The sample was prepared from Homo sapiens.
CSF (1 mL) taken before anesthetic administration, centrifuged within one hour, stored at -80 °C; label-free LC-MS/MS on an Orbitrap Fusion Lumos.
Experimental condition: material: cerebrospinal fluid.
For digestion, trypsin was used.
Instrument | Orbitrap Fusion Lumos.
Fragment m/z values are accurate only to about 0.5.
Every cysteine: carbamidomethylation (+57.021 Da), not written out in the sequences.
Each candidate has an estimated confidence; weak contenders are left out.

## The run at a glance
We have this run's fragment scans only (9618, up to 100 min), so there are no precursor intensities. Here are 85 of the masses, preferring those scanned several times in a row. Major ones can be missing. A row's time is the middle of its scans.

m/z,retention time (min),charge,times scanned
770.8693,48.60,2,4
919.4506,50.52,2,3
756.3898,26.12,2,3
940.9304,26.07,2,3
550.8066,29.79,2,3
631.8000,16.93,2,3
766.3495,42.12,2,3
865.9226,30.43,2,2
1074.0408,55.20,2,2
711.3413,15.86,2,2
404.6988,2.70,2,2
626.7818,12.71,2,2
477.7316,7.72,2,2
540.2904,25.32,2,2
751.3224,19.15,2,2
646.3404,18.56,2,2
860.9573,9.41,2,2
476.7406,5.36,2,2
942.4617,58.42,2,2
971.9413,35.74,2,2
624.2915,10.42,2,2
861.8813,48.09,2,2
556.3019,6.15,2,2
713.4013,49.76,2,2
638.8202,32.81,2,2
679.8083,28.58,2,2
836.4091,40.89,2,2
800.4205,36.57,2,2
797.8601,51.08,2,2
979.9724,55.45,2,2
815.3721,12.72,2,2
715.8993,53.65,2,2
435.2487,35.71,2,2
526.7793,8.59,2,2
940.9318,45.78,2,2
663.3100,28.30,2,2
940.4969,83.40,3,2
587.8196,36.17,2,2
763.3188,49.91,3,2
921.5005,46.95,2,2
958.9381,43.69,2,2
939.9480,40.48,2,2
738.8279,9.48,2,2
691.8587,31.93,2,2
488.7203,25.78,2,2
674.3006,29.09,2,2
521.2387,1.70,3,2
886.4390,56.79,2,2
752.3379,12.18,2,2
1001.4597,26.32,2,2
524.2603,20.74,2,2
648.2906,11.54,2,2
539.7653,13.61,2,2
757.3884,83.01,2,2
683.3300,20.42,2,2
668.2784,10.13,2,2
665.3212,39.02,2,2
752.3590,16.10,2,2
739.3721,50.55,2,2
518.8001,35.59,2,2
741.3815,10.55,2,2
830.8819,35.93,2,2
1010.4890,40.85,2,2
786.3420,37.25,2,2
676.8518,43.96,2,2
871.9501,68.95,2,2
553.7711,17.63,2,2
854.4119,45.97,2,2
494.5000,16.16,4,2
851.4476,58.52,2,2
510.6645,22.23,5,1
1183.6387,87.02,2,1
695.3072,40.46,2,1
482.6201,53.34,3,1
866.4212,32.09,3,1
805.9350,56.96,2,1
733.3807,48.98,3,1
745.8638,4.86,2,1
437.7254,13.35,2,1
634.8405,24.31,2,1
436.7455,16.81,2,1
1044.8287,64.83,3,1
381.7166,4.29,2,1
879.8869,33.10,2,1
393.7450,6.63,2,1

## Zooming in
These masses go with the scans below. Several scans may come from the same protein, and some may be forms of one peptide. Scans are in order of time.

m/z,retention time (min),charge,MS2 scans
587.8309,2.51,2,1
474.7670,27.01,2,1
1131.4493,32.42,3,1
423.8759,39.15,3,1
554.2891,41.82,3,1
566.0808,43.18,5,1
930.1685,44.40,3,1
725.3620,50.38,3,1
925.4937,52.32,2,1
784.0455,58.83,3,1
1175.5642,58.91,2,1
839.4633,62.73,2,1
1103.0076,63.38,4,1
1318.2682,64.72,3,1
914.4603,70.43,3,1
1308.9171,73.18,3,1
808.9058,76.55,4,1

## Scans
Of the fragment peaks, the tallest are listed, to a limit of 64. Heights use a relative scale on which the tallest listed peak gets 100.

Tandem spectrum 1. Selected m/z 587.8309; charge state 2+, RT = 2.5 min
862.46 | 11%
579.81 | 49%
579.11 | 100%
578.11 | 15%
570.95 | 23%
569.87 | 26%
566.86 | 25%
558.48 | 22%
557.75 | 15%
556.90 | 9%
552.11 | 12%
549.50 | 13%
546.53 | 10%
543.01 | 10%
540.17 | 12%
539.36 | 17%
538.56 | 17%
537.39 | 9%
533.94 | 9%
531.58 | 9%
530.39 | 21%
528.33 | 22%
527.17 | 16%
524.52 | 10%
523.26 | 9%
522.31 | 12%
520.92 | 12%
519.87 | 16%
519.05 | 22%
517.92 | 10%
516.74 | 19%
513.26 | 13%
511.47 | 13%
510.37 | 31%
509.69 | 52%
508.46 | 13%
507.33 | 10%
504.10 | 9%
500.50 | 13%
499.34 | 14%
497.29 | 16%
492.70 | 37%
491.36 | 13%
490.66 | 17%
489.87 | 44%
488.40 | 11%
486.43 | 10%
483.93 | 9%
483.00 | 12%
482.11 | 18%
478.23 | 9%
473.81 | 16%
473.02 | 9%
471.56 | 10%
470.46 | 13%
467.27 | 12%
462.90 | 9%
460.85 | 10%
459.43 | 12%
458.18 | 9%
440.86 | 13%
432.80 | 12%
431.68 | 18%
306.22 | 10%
Best match: RPPGGGRPQPR (very likely, 95%)
Protein: Neural proliferation differentiation and control protein 1 (NPDC1, Q9NQX5)
Assignments:
497.29: y4
509.69: y10++
522.31: b6
579.11: parent-H2O++
579.81: parent-NH3++

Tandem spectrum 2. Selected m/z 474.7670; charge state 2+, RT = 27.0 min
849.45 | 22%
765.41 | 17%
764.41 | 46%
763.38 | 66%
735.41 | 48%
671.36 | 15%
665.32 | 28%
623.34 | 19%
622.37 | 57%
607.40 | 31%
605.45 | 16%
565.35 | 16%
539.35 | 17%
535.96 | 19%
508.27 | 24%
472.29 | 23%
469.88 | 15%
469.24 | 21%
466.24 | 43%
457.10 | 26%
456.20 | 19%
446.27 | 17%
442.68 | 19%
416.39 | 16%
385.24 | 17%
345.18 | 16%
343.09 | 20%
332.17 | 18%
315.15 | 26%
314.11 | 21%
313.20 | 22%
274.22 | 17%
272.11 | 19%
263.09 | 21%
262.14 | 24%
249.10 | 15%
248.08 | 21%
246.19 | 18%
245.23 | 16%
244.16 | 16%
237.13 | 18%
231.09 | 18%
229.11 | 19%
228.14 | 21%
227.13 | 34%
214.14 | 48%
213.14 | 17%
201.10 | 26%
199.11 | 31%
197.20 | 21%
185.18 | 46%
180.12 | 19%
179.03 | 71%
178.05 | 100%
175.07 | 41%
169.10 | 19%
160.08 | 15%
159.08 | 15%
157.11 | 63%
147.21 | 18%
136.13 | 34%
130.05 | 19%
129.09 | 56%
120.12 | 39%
Best match: VNLGVGAYR (very likely, 95%)
Protein: Aspartate aminotransferase, cytoplasmic (GOT1, P17174)
Assignments:
136.13: immonium Y
157.11: y1-H2O
175.07: y1
214.14: b2
466.24: y4
565.35: y5
622.37: y6
623.34: y6 iso1
735.41: y7
849.45: y8

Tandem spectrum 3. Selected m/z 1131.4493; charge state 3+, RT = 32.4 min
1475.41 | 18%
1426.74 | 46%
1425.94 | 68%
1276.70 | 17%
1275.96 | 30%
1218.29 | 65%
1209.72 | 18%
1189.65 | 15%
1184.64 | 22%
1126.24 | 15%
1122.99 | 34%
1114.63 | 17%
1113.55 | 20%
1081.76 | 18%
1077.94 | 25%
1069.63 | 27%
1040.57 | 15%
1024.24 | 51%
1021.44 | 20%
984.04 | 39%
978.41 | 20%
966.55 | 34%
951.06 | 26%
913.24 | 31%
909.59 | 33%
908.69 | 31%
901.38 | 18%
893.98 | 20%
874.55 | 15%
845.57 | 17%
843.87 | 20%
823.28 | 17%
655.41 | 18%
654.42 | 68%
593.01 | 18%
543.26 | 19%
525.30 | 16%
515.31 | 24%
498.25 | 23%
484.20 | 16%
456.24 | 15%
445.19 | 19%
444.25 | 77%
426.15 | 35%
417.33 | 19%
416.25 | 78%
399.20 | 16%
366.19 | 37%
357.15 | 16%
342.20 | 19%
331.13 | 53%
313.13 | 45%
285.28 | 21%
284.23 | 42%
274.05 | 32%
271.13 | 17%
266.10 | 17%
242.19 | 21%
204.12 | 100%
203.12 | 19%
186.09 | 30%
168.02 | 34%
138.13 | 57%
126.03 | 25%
Best match: SDAGLVGGGEDGDTDDDGDDDDDDRGSDGLSIHK (near certain, 99%)
Protein: Receptor-type tyrosine-protein phosphatase zeta (PTPRZ1, P23471)
Assignments:
203.12: b2
266.10: y2-H2O
274.05: b3
284.23: y2
313.13: b4-H2O
331.13: b4
416.25: a5
444.25: b5
445.19: b5 iso1
484.20: y4
515.31: a6
525.30: b6-H2O
543.26: b6
593.01: y11++
654.42: y6
655.41: y6 iso1
893.98: y25+++
908.69: y17++
951.06: y28+++
966.55: y18++
984.04: y29+++
1021.44: y30+++
1024.24: y19++
1040.57: y31+++
1069.63: y10
1081.76: y20++
1184.64: y11
1189.65: y22++
1218.29: y23++
1275.96: y24++
1425.94: y28++
1475.41: y29++

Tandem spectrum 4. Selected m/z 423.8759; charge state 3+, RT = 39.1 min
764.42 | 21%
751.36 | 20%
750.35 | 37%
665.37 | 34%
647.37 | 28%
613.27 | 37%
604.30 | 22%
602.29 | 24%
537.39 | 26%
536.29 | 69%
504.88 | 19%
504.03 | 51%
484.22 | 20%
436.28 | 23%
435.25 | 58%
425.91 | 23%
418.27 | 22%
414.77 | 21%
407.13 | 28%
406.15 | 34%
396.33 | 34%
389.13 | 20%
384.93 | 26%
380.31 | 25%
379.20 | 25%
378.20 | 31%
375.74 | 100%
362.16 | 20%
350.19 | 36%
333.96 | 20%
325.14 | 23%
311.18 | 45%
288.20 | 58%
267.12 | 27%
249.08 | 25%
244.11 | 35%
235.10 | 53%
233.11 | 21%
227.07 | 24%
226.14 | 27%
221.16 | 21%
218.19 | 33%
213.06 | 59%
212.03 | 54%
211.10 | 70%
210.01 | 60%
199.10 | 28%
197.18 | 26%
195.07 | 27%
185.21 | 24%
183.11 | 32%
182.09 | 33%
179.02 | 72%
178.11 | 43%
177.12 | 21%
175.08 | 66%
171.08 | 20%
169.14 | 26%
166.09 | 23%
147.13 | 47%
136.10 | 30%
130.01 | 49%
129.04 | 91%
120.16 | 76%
Best match: DM(+15.99)DKVETFLR (near certain, 99%)
Protein: Chorionic somatomammotropin hormone 1 (CSH1, P0DML2) (or a close relative)
Assignments:
120.16: immonium F
175.08: y1
235.10: a2
288.20: y2
378.20: b3
418.27: b7++ or y3-NH3
435.25: y3
436.28: y3 iso1
536.29: y4
537.39: y4 iso1
647.37: y5-H2O
665.37: y5
764.42: y6

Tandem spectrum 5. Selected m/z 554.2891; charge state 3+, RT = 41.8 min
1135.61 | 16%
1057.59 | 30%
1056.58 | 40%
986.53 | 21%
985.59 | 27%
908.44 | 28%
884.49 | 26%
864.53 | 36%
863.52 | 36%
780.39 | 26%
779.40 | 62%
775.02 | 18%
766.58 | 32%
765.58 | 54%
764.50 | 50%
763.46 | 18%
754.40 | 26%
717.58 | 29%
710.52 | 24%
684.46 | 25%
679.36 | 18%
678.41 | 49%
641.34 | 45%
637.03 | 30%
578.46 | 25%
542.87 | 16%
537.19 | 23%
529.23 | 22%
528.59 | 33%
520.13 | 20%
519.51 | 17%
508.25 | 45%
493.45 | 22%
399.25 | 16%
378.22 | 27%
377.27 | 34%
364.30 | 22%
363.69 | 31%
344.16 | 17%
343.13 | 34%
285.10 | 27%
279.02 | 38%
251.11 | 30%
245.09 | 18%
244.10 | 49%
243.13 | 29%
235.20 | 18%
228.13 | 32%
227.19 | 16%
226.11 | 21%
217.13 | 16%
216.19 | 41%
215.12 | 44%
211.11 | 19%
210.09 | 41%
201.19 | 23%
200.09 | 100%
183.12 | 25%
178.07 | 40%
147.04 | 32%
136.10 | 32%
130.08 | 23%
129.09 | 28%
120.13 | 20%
Best match: NLDYVATSIHEAVTK (near certain, 99%)
Protein: Aspartate aminotransferase, cytoplasmic (GOT1, P17174)
Assignments:
129.09: y1-H2O
136.10: immonium Y
147.04: y1
200.09: a2
210.09: b2-H2O or y4++
228.13: b2
343.13: b3
399.25: y7++
493.45: y9++
528.59: y10++
578.46: y11++
684.46: y6
717.58: y13++
864.53: b8
884.49: y8
985.59: y9
986.53: y9 iso1
1056.58: y10
1057.59: y10 iso1

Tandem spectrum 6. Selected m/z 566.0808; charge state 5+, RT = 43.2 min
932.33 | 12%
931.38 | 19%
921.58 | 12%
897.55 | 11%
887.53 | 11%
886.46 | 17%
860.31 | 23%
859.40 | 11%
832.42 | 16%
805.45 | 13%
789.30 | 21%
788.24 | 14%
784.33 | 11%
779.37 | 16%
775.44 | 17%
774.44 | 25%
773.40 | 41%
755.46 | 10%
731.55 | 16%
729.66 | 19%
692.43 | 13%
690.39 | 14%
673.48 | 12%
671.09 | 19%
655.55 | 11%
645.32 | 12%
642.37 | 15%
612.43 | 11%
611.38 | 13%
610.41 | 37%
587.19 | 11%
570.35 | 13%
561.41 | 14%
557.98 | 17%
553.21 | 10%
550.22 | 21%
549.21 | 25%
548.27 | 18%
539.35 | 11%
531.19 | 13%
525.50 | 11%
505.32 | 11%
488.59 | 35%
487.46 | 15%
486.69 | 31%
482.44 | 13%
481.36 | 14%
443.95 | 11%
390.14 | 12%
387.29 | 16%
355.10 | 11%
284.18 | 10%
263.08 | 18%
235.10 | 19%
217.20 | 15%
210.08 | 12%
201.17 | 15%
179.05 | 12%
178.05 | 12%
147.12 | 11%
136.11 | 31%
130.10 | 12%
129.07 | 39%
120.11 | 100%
Best match: FDTNSHNHDALLKNYGLLYCFRK (very likely, 90%)
Protein: Chorionic somatomammotropin hormone 1 (CSH1, P0DML2) (or a close relative)
Assignments:
120.11: immonium F
129.07: y1-H2O
136.11: immonium Y
147.12: y1
235.10: a2
263.08: b2
443.95: y6++
570.35: b10++
610.41: y4
611.38: y4 iso1
731.55: y11++
773.40: y5
774.44: y5 iso1
886.46: y6
887.53: y6 iso1

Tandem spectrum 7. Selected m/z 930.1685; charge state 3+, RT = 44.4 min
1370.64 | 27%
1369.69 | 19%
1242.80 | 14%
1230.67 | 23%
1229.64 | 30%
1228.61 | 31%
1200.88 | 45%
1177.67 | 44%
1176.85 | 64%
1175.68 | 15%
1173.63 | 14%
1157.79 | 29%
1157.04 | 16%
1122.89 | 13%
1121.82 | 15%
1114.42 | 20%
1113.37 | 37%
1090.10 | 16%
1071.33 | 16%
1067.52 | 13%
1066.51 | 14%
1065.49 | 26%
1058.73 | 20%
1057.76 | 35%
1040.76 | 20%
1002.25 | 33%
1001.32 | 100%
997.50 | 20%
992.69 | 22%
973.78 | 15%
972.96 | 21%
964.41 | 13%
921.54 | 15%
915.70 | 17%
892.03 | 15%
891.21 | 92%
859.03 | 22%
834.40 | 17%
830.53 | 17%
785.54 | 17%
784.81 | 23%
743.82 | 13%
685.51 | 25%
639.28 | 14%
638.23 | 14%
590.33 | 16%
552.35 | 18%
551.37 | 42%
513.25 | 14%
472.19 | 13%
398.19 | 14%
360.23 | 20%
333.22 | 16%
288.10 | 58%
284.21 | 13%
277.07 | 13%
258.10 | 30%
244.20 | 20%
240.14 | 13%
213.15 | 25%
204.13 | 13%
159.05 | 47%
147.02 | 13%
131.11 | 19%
Best match: EGAMSAQLGYPVVGWHIANKKPPLPK (near certain, 99%)
Protein: Dystroglycan 1 (DAG1, Q14118)
Assignments:
147.02: y1
159.05: immonium W
240.14: b3-H2O
244.20: y2
258.10: b3
551.37: y5
552.35: y5 iso1
743.82: y13++
891.21: y16++
921.54: y8
972.96: y17++
992.69: y9
1001.32: y18++
1057.76: y19++
1121.82: y20++
1157.04: y21++
1200.88: y22++
1242.80: y11

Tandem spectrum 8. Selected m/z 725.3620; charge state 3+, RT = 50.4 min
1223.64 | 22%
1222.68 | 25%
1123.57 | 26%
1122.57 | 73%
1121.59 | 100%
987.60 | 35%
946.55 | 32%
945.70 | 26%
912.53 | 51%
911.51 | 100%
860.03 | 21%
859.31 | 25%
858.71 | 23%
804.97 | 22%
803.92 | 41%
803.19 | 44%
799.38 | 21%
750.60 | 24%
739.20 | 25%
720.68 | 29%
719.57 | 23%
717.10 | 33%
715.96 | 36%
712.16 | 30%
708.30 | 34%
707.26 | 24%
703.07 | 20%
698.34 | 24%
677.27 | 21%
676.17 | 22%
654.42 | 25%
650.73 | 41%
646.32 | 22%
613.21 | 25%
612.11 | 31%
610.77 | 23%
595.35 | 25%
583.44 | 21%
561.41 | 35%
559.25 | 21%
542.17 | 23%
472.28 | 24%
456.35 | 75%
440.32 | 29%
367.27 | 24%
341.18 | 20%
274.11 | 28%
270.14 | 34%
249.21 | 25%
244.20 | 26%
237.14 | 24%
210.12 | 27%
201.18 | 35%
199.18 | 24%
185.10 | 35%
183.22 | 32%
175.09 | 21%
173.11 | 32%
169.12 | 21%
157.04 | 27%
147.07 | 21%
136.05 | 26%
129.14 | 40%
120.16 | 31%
Best match: VTSMSAVEFTPLPTCLQHR (near certain, 99%)
Protein: Plexin domain-containing protein 1 (PLXDC1, Q8IUK5)
Assignments:
120.16: immonium F
173.11: a2
175.09: y1
183.22: b2-H2O
201.18: b2
270.14: b3-H2O
440.32: y3
456.35: y7++
559.25: b6-H2O
561.41: y9++
612.11: y10++
719.57: parent-H2O+++
799.38: y13++
911.51: y7
912.53: y7 iso1
987.60: y17++
1121.59: y9
1122.57: y9 iso1
1222.68: y10
1223.64: y10 iso1

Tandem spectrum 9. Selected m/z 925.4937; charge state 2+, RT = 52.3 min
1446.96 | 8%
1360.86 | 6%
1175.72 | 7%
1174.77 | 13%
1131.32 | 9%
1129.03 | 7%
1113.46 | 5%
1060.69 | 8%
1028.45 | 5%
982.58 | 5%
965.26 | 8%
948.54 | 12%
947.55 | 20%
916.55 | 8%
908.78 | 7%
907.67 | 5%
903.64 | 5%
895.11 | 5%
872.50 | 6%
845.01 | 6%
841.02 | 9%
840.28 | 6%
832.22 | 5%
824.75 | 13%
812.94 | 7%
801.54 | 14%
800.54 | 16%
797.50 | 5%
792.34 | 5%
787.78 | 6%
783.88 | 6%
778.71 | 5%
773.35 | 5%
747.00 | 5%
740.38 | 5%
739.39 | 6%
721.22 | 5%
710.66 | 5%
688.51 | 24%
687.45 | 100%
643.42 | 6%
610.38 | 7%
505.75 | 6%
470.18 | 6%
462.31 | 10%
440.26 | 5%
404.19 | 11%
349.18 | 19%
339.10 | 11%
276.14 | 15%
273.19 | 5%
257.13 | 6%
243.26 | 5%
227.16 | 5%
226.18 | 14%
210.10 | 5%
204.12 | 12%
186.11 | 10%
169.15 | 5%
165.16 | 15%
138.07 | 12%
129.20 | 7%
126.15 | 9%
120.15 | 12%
Best match: FQQSGQNLFIPQITTK (near certain, 99%)
Protein: Pregnancy-specific beta-1-glycoprotein 2 (PSG2, P11465)
Assignments:
129.20: y1-H2O
276.14: b2
349.18: y3
404.19: b3
462.31: y4
687.45: y6
688.51: y6 iso1
773.35: b7-NH3
800.54: y7
916.55: parent-H2O++
947.55: y8
948.54: y8 iso1
1060.69: y9
1174.77: y10
1175.72: y10 iso1
1446.96: y13

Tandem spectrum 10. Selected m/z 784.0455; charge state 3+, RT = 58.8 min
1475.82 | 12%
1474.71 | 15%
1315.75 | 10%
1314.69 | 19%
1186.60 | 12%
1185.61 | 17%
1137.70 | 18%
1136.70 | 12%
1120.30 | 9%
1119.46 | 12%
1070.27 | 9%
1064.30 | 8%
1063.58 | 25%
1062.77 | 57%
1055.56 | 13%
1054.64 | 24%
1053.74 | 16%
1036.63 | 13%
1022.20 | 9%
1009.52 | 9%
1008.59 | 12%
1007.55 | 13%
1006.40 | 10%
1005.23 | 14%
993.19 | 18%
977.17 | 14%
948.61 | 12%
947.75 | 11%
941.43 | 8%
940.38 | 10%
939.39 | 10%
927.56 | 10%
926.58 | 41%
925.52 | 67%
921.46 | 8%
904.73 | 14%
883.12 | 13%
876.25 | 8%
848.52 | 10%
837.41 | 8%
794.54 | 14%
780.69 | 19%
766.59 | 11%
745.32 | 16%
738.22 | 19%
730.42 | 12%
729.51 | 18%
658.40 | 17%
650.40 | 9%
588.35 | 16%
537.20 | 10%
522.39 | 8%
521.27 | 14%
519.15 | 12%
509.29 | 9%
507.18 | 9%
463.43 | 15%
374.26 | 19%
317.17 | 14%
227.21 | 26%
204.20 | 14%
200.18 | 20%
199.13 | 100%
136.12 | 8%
Best match: IIDGGSGYLCEMEPVAHFGLGK (near certain, 99%)
Protein: Cartilage acidic protein 1 (CRTAC1, Q9NQ79)
Assignments:
136.12: immonium Y
199.13: a2
204.20: y2
227.21: b2
317.17: y3
374.26: y4
463.43: y9++
521.27: y5
658.40: y6
729.51: y7
745.32: b8-H2O
794.54: y14++
848.52: a9
876.25: y15++
904.73: y16++
925.52: y9
926.58: y9 iso1
1005.23: y19++
1036.63: y10-H2O or b10
1054.64: y10
1055.56: y10 iso1
1062.77: y20++
1119.46: y21++
1185.61: y11
1186.60: y11 iso1
1314.69: y12
1315.75: y12 iso1
1474.71: y13
1475.82: y13 iso1

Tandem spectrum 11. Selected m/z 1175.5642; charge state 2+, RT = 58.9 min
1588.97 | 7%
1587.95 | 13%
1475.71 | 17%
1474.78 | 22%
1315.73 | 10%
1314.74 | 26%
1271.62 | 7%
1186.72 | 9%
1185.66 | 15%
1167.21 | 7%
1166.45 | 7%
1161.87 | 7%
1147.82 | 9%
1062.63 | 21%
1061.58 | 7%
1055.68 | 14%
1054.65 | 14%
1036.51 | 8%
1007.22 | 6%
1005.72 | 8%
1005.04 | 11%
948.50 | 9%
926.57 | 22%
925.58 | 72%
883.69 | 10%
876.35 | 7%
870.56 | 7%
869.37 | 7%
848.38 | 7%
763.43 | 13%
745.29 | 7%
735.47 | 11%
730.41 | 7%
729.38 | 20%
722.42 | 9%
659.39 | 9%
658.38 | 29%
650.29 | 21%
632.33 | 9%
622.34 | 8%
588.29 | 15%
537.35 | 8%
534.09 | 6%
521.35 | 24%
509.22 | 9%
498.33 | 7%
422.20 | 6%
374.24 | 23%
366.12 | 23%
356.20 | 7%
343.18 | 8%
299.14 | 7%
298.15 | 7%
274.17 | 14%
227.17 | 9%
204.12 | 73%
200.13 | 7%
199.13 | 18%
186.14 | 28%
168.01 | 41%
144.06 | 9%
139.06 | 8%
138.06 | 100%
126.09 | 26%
Same neutral mass as scan 10, at another charge and at about the same time. Recurring here: scan 10's y7, y9, y10, y11, y12, y13, y19++ and y20++.
Best match: IIDGGSGYLCEMEPVAHFGLGK (near certain, 99%)
Protein: Cartilage acidic protein 1 (CRTAC1, Q9NQ79)
Assignments:
186.14: y2-H2O
199.13: a2
204.12: y2
227.17: b2
299.14: y3-H2O
356.20: y4-H2O
374.24: y4
521.35: y5
658.38: y6
659.39: y6 iso1
729.38: y7
730.41: y7 iso1
735.47: a8
745.29: b8-H2O
763.43: b8
848.38: a9
925.58: y9
926.57: y9 iso1
1005.04: y19++
1036.51: b10
1054.65: y10
1062.63: y20++
1185.66: y11
1186.72: y11 iso1
1314.74: y12
1315.73: y12 iso1
1474.78: y13
1475.71: y13 iso1
1587.95: y14
1588.97: y14 iso1

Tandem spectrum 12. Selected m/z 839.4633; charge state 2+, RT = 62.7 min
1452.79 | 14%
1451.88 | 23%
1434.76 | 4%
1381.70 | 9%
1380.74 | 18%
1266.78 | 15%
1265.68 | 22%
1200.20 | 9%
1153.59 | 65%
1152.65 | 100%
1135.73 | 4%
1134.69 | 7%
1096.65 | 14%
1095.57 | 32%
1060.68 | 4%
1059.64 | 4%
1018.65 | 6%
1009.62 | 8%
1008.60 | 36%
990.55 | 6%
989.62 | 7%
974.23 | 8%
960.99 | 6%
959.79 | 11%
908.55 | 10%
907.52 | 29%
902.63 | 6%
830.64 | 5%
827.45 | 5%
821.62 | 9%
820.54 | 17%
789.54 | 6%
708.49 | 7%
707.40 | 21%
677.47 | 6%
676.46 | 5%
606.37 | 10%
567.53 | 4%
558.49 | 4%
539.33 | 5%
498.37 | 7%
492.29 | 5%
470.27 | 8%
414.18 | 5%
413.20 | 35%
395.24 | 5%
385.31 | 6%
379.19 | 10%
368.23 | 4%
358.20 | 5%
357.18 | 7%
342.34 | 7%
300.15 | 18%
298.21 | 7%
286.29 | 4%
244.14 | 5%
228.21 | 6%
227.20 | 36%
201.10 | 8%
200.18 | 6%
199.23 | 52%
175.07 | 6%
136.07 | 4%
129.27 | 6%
Best match: LIADLGSTSITNLGFR (near certain, 99%)
Protein: Protein FAM3C (FAM3C, Q92520)
Assignments:
175.07: y1
199.23: a2
227.20: b2
298.21: b3
379.19: y3
385.31: a4
395.24: b4-H2O
413.20: b4
414.18: b4 iso1
492.29: y4
498.37: a5
539.33: y10-H2O++
606.37: y5
707.40: y6
708.49: y6 iso1
820.54: y7
821.62: y7 iso1
907.52: y8
908.55: y8 iso1
1008.60: y9
1009.62: y9 iso1
1095.57: y10
1096.65: y10 iso1
1134.69: y11-H2O
1135.73: y11-H2O iso1
1152.65: y11
1153.59: y11 iso1
1265.68: y12
1266.78: y12 iso1
1380.74: y13
1381.70: y13 iso1
1434.76: y14-NH3
1451.88: y14
1452.79: y14 iso1

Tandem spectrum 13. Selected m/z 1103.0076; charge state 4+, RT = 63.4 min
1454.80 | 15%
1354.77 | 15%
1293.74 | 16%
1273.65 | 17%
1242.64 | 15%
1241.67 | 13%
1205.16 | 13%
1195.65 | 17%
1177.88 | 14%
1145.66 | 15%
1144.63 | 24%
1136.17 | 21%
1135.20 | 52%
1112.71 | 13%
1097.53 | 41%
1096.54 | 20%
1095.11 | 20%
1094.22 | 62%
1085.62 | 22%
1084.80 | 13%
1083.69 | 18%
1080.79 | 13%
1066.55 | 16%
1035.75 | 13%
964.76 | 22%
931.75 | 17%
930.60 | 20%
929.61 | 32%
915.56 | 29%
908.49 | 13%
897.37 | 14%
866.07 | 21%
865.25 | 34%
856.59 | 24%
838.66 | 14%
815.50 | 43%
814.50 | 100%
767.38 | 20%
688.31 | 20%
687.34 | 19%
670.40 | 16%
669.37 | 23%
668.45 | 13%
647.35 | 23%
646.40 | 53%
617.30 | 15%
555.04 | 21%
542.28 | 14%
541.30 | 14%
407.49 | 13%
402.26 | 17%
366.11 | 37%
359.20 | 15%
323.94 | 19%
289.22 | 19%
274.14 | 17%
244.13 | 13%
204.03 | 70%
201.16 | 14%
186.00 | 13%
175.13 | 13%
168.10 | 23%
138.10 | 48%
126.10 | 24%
Best match: ASLSAQEPAQEELVAEEDQDPSELNPQTEESQDPAPFLNR (very likely, 90%)
Protein: Tumor necrosis factor ligand superfamily member 12 (TNFSF12, O43508)
Assignments:
175.13: y1
244.13: a3
289.22: y2
323.94: y5++
359.20: b4
402.26: y3
541.30: b6-NH3
646.40: y5
647.35: y5 iso1
669.37: b7-H2O
687.34: b7
767.38: b8-NH3
814.50: y7
815.50: y7 iso1
865.25: y15++
929.61: y8
930.60: y8 iso1
1112.71: b11
1135.20: y20++
1144.63: y10
1145.66: y10 iso1
1241.67: b12
1273.65: y11
1354.77: b13

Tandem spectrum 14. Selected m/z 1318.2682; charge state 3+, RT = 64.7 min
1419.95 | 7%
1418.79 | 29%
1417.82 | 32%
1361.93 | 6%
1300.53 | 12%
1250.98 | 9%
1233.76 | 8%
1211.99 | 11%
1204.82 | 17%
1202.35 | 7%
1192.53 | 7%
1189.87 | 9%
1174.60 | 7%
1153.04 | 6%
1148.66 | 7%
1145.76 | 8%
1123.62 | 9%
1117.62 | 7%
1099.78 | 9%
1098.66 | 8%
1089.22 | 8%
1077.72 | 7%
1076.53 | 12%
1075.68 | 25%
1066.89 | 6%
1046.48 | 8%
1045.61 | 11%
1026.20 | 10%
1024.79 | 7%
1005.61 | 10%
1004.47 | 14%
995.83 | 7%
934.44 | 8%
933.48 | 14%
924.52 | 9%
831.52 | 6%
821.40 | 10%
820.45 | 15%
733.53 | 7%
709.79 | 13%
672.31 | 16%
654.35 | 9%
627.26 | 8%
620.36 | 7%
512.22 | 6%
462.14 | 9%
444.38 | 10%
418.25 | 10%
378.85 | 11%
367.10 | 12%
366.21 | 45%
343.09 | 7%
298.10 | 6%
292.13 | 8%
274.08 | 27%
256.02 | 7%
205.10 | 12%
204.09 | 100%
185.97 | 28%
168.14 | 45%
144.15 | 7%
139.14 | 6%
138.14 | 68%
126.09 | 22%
Best match: SGSETPLPETDLAHCFYSGTVNGDPSSAAALSLCEGVR (very likely, 90%)
Protein: A disintegrin and metalloproteinase with thrombospondin motifs 1 (ADAMTS1, Q9UHI8)
Assignments:
204.09: a3
274.08: y2
343.09: b4-H2O
462.14: b5
620.36: y5
654.35: b7-H2O
672.31: b7
733.53: y6
820.45: y7
821.40: y7 iso1
933.48: y8
934.44: y8 iso1
1004.47: y9
1005.61: y9 iso1
1024.79: y21++
1066.89: b20-H2O++
1075.68: y10
1076.53: y10 iso1
1233.76: y12
1417.82: y14
1418.79: y14 iso1

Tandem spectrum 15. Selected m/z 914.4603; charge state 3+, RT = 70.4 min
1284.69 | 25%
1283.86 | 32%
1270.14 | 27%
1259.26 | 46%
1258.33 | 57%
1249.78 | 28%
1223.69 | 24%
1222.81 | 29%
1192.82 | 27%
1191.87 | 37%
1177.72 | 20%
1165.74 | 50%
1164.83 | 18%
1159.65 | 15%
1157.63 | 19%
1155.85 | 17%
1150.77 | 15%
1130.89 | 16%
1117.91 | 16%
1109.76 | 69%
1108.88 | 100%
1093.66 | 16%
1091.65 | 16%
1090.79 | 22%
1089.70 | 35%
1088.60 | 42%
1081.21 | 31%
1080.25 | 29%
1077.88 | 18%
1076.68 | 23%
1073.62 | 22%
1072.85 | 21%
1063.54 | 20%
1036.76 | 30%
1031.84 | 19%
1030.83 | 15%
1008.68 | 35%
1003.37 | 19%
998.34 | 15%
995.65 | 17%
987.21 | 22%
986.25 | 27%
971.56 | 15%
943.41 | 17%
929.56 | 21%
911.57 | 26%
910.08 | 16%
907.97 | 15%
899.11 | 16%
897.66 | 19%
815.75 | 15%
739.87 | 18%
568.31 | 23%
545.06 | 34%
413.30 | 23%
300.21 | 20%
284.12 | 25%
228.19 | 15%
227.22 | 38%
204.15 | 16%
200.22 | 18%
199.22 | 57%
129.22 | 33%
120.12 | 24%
Best match: LIADLGSTSITNLGFRDNWVFCGGK (very likely, 90%)
Protein: Protein FAM3C (FAM3C, Q92520)
Assignments:
120.12: immonium F
129.22: y1-H2O
199.22: a2
204.15: y2
227.22: b2
413.30: b4
568.31: y5
815.75: y22+++
971.56: b10
986.25: y17++
1036.76: y18++
1080.25: y19++
1108.88: y20++
1222.81: y22++
1258.33: y23++

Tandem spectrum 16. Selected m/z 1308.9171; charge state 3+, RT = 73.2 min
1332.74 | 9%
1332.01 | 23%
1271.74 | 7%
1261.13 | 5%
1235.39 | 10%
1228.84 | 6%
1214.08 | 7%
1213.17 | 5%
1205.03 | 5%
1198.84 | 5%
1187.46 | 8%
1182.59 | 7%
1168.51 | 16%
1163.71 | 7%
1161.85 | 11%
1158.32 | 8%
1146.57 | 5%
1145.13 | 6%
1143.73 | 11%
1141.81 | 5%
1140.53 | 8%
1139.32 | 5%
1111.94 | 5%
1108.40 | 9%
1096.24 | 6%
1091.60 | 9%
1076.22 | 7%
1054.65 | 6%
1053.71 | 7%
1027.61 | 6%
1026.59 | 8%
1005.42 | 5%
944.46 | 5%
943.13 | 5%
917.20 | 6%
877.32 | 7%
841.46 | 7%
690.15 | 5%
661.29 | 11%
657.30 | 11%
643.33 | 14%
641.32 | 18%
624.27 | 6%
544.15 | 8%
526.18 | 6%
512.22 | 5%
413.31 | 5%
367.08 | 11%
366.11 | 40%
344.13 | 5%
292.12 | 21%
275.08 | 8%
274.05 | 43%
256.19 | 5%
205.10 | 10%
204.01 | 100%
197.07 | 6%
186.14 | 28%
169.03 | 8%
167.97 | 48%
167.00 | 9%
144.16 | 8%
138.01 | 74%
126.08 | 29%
Best match: EAMETVILTCDPETPDTSYQWWMNGQSLPMTHR (very likely, 90%)
Protein: Pregnancy-specific beta-1-glycoprotein 2 (PSG2, P11465)
Assignments:
413.31: y3
526.18: y4-H2O
624.27: y5-NH3
641.32: y5
643.33: b6-H2O
661.29: b6
841.46: y7
1026.59: y9
1027.61: y9 iso1
1140.53: y10
1168.51: y19++
1271.74: y11
1332.01: y22++
1332.74: a12

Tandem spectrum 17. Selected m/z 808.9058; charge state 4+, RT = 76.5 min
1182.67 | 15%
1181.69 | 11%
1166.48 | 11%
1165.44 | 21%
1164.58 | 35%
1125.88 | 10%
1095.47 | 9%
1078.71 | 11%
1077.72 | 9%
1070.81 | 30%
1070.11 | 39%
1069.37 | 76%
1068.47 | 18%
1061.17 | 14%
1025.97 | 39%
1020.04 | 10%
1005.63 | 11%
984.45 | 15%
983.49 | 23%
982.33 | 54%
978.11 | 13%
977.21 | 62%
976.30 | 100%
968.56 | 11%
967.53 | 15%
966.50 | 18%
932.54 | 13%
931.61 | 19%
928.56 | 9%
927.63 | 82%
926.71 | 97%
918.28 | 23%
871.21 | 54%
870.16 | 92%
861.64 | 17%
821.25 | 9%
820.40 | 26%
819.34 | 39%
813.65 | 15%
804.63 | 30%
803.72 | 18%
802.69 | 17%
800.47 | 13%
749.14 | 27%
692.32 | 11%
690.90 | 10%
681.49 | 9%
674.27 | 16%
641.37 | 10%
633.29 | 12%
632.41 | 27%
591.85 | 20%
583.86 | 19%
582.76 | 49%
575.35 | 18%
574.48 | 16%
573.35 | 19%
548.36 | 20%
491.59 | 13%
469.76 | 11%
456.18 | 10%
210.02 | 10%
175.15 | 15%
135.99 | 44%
Best match: VHHGEELHM(+15.99)PITVIWGVSPEDNGNPLNPK (likely, 65%)
Protein: Protein dispatched homolog 1 (DISP1, Q96F81), if the peptide is right
Assignments:
641.37: y12++
749.14: b13++
804.63: parent-H2O++++
926.71: b16++
976.30: b17++
1020.04: b18++
1025.97: y19++
1068.47: b9-H2O or b19++
1181.69: b21-H2O++

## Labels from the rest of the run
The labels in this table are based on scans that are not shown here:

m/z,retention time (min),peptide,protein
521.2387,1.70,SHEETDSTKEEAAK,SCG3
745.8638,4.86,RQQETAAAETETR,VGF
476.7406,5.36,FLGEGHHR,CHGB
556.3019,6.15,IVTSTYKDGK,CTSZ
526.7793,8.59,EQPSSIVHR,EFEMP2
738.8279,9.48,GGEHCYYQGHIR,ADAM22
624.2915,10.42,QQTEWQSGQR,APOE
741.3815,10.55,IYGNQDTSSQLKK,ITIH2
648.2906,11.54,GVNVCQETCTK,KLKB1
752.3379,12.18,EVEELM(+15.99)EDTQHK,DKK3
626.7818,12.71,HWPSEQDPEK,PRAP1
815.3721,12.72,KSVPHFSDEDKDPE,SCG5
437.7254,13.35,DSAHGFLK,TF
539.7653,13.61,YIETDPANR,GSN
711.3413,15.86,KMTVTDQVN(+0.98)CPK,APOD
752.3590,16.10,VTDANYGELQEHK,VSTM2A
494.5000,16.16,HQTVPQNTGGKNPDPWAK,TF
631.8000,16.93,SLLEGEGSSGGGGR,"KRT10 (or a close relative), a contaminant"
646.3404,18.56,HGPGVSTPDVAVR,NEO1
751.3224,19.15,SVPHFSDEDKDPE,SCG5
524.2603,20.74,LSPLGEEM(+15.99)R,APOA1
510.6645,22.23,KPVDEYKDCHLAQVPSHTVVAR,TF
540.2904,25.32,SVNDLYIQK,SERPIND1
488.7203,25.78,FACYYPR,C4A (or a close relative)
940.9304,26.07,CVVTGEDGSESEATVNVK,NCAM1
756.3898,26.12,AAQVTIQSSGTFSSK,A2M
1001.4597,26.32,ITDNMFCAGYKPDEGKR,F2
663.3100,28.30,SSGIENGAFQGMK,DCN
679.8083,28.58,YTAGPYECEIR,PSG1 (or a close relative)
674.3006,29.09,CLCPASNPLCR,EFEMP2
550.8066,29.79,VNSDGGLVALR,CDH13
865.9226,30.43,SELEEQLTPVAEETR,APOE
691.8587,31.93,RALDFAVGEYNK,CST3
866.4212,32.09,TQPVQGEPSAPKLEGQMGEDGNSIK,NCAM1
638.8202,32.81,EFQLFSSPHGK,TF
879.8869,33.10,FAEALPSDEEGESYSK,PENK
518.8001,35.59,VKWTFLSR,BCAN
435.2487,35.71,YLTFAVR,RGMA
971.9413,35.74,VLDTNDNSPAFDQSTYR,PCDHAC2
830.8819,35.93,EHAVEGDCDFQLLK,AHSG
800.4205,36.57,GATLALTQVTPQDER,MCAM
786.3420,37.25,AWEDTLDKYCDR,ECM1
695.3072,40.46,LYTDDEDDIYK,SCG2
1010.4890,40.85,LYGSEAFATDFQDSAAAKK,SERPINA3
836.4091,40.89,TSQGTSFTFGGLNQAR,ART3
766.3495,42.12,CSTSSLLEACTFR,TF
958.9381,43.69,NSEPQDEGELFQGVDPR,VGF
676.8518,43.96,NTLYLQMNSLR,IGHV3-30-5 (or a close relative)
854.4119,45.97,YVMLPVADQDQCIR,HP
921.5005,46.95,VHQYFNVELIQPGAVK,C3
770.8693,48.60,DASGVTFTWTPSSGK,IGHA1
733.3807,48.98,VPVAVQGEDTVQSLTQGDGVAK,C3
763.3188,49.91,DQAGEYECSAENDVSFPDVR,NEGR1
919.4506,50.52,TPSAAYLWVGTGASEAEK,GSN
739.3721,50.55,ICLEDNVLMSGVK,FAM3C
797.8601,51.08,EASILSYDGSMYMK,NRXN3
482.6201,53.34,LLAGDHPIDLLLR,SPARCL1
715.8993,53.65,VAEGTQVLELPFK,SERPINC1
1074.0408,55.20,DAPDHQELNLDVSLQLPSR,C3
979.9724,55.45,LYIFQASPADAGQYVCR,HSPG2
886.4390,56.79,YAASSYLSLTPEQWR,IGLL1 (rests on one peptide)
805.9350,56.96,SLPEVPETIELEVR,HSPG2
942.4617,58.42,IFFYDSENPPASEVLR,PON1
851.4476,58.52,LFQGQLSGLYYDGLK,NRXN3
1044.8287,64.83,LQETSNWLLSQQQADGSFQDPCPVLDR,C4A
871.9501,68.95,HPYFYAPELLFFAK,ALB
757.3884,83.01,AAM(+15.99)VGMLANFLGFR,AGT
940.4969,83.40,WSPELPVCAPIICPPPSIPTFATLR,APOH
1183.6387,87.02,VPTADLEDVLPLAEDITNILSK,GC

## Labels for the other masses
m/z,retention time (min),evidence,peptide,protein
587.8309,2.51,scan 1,RPPGGGRPQPR,NPDC1
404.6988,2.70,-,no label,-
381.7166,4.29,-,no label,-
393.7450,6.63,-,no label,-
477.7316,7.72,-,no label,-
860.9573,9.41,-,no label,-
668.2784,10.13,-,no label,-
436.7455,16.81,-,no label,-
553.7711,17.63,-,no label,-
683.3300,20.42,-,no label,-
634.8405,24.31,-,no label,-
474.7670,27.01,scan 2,VNLGVGAYR,GOT1
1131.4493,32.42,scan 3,SDAGLVGGGEDGDTDDDGDDDDDDRGSDGLSIHK,PTPRZ1
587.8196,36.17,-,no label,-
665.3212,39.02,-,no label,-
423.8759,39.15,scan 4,DM(+15.99)DKVETFLR,CSH1 (or a close relative)
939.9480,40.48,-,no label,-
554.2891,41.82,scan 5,NLDYVATSIHEAVTK,GOT1
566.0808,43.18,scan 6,FDTNSHNHDALLKNYGLLYCFRK,CSH1 (or a close relative)
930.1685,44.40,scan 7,EGAMSAQLGYPVVGWHIANKKPPLPK,DAG1
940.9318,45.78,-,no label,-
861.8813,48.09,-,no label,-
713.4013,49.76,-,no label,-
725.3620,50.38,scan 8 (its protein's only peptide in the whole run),VTSMSAVEFTPLPTCLQHR,PLXDC1 (rests on one peptide)
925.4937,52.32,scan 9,FQQSGQNLFIPQITTK,PSG2
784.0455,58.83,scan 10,IIDGGSGYLCEMEPVAHFGLGK,CRTAC1
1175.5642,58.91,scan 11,IIDGGSGYLCEMEPVAHFGLGK,CRTAC1
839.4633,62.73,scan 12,LIADLGSTSITNLGFR,FAM3C
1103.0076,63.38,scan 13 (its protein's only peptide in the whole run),ASLSAQEPAQEELVAEEDQDPSELNPQTEESQDPAPFLNR,TNFSF12 (rests on one peptide)
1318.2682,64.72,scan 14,SGSETPLPETDLAHCFYSGTVNGDPSSAAALSLCEGVR,ADAMTS1
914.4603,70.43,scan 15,LIADLGSTSITNLGFRDNWVFCGGK,FAM3C
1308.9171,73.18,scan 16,EAMETVILTCDPETPDTSYQWWMNGQSLPMTHR,PSG2
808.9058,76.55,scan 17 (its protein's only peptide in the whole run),VHHGEELHM(+15.99)PITVIWGVSPEDNGNPLNPK (uncertain),"DISP1, if the peptide is right (rests on one peptide)"

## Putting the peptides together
- Scans 2 and 5: 2 peptides of Aspartate aminotransferase, cytoplasmic (GOT1, P17174). These scans cover residues 34-42 and 397-411 of its 413 residues.
- Scans 4 and 6: 2 peptides of Chorionic somatomammotropin hormone 1 (CSH1, P0DML2). These scans cover residues 172-204 of its 217 residues. Each could also come from a close relative.
- Scans 9 and 16: 2 peptides of Pregnancy-specific beta-1-glycoprotein 2 (PSG2, P11465). These scans cover residues 160-192 and 279-294 of its 335 residues.
- Scans 12 and 15: 2 peptides of Protein FAM3C (FAM3C, Q92520). These scans cover residues 164-188 of its 227 residues.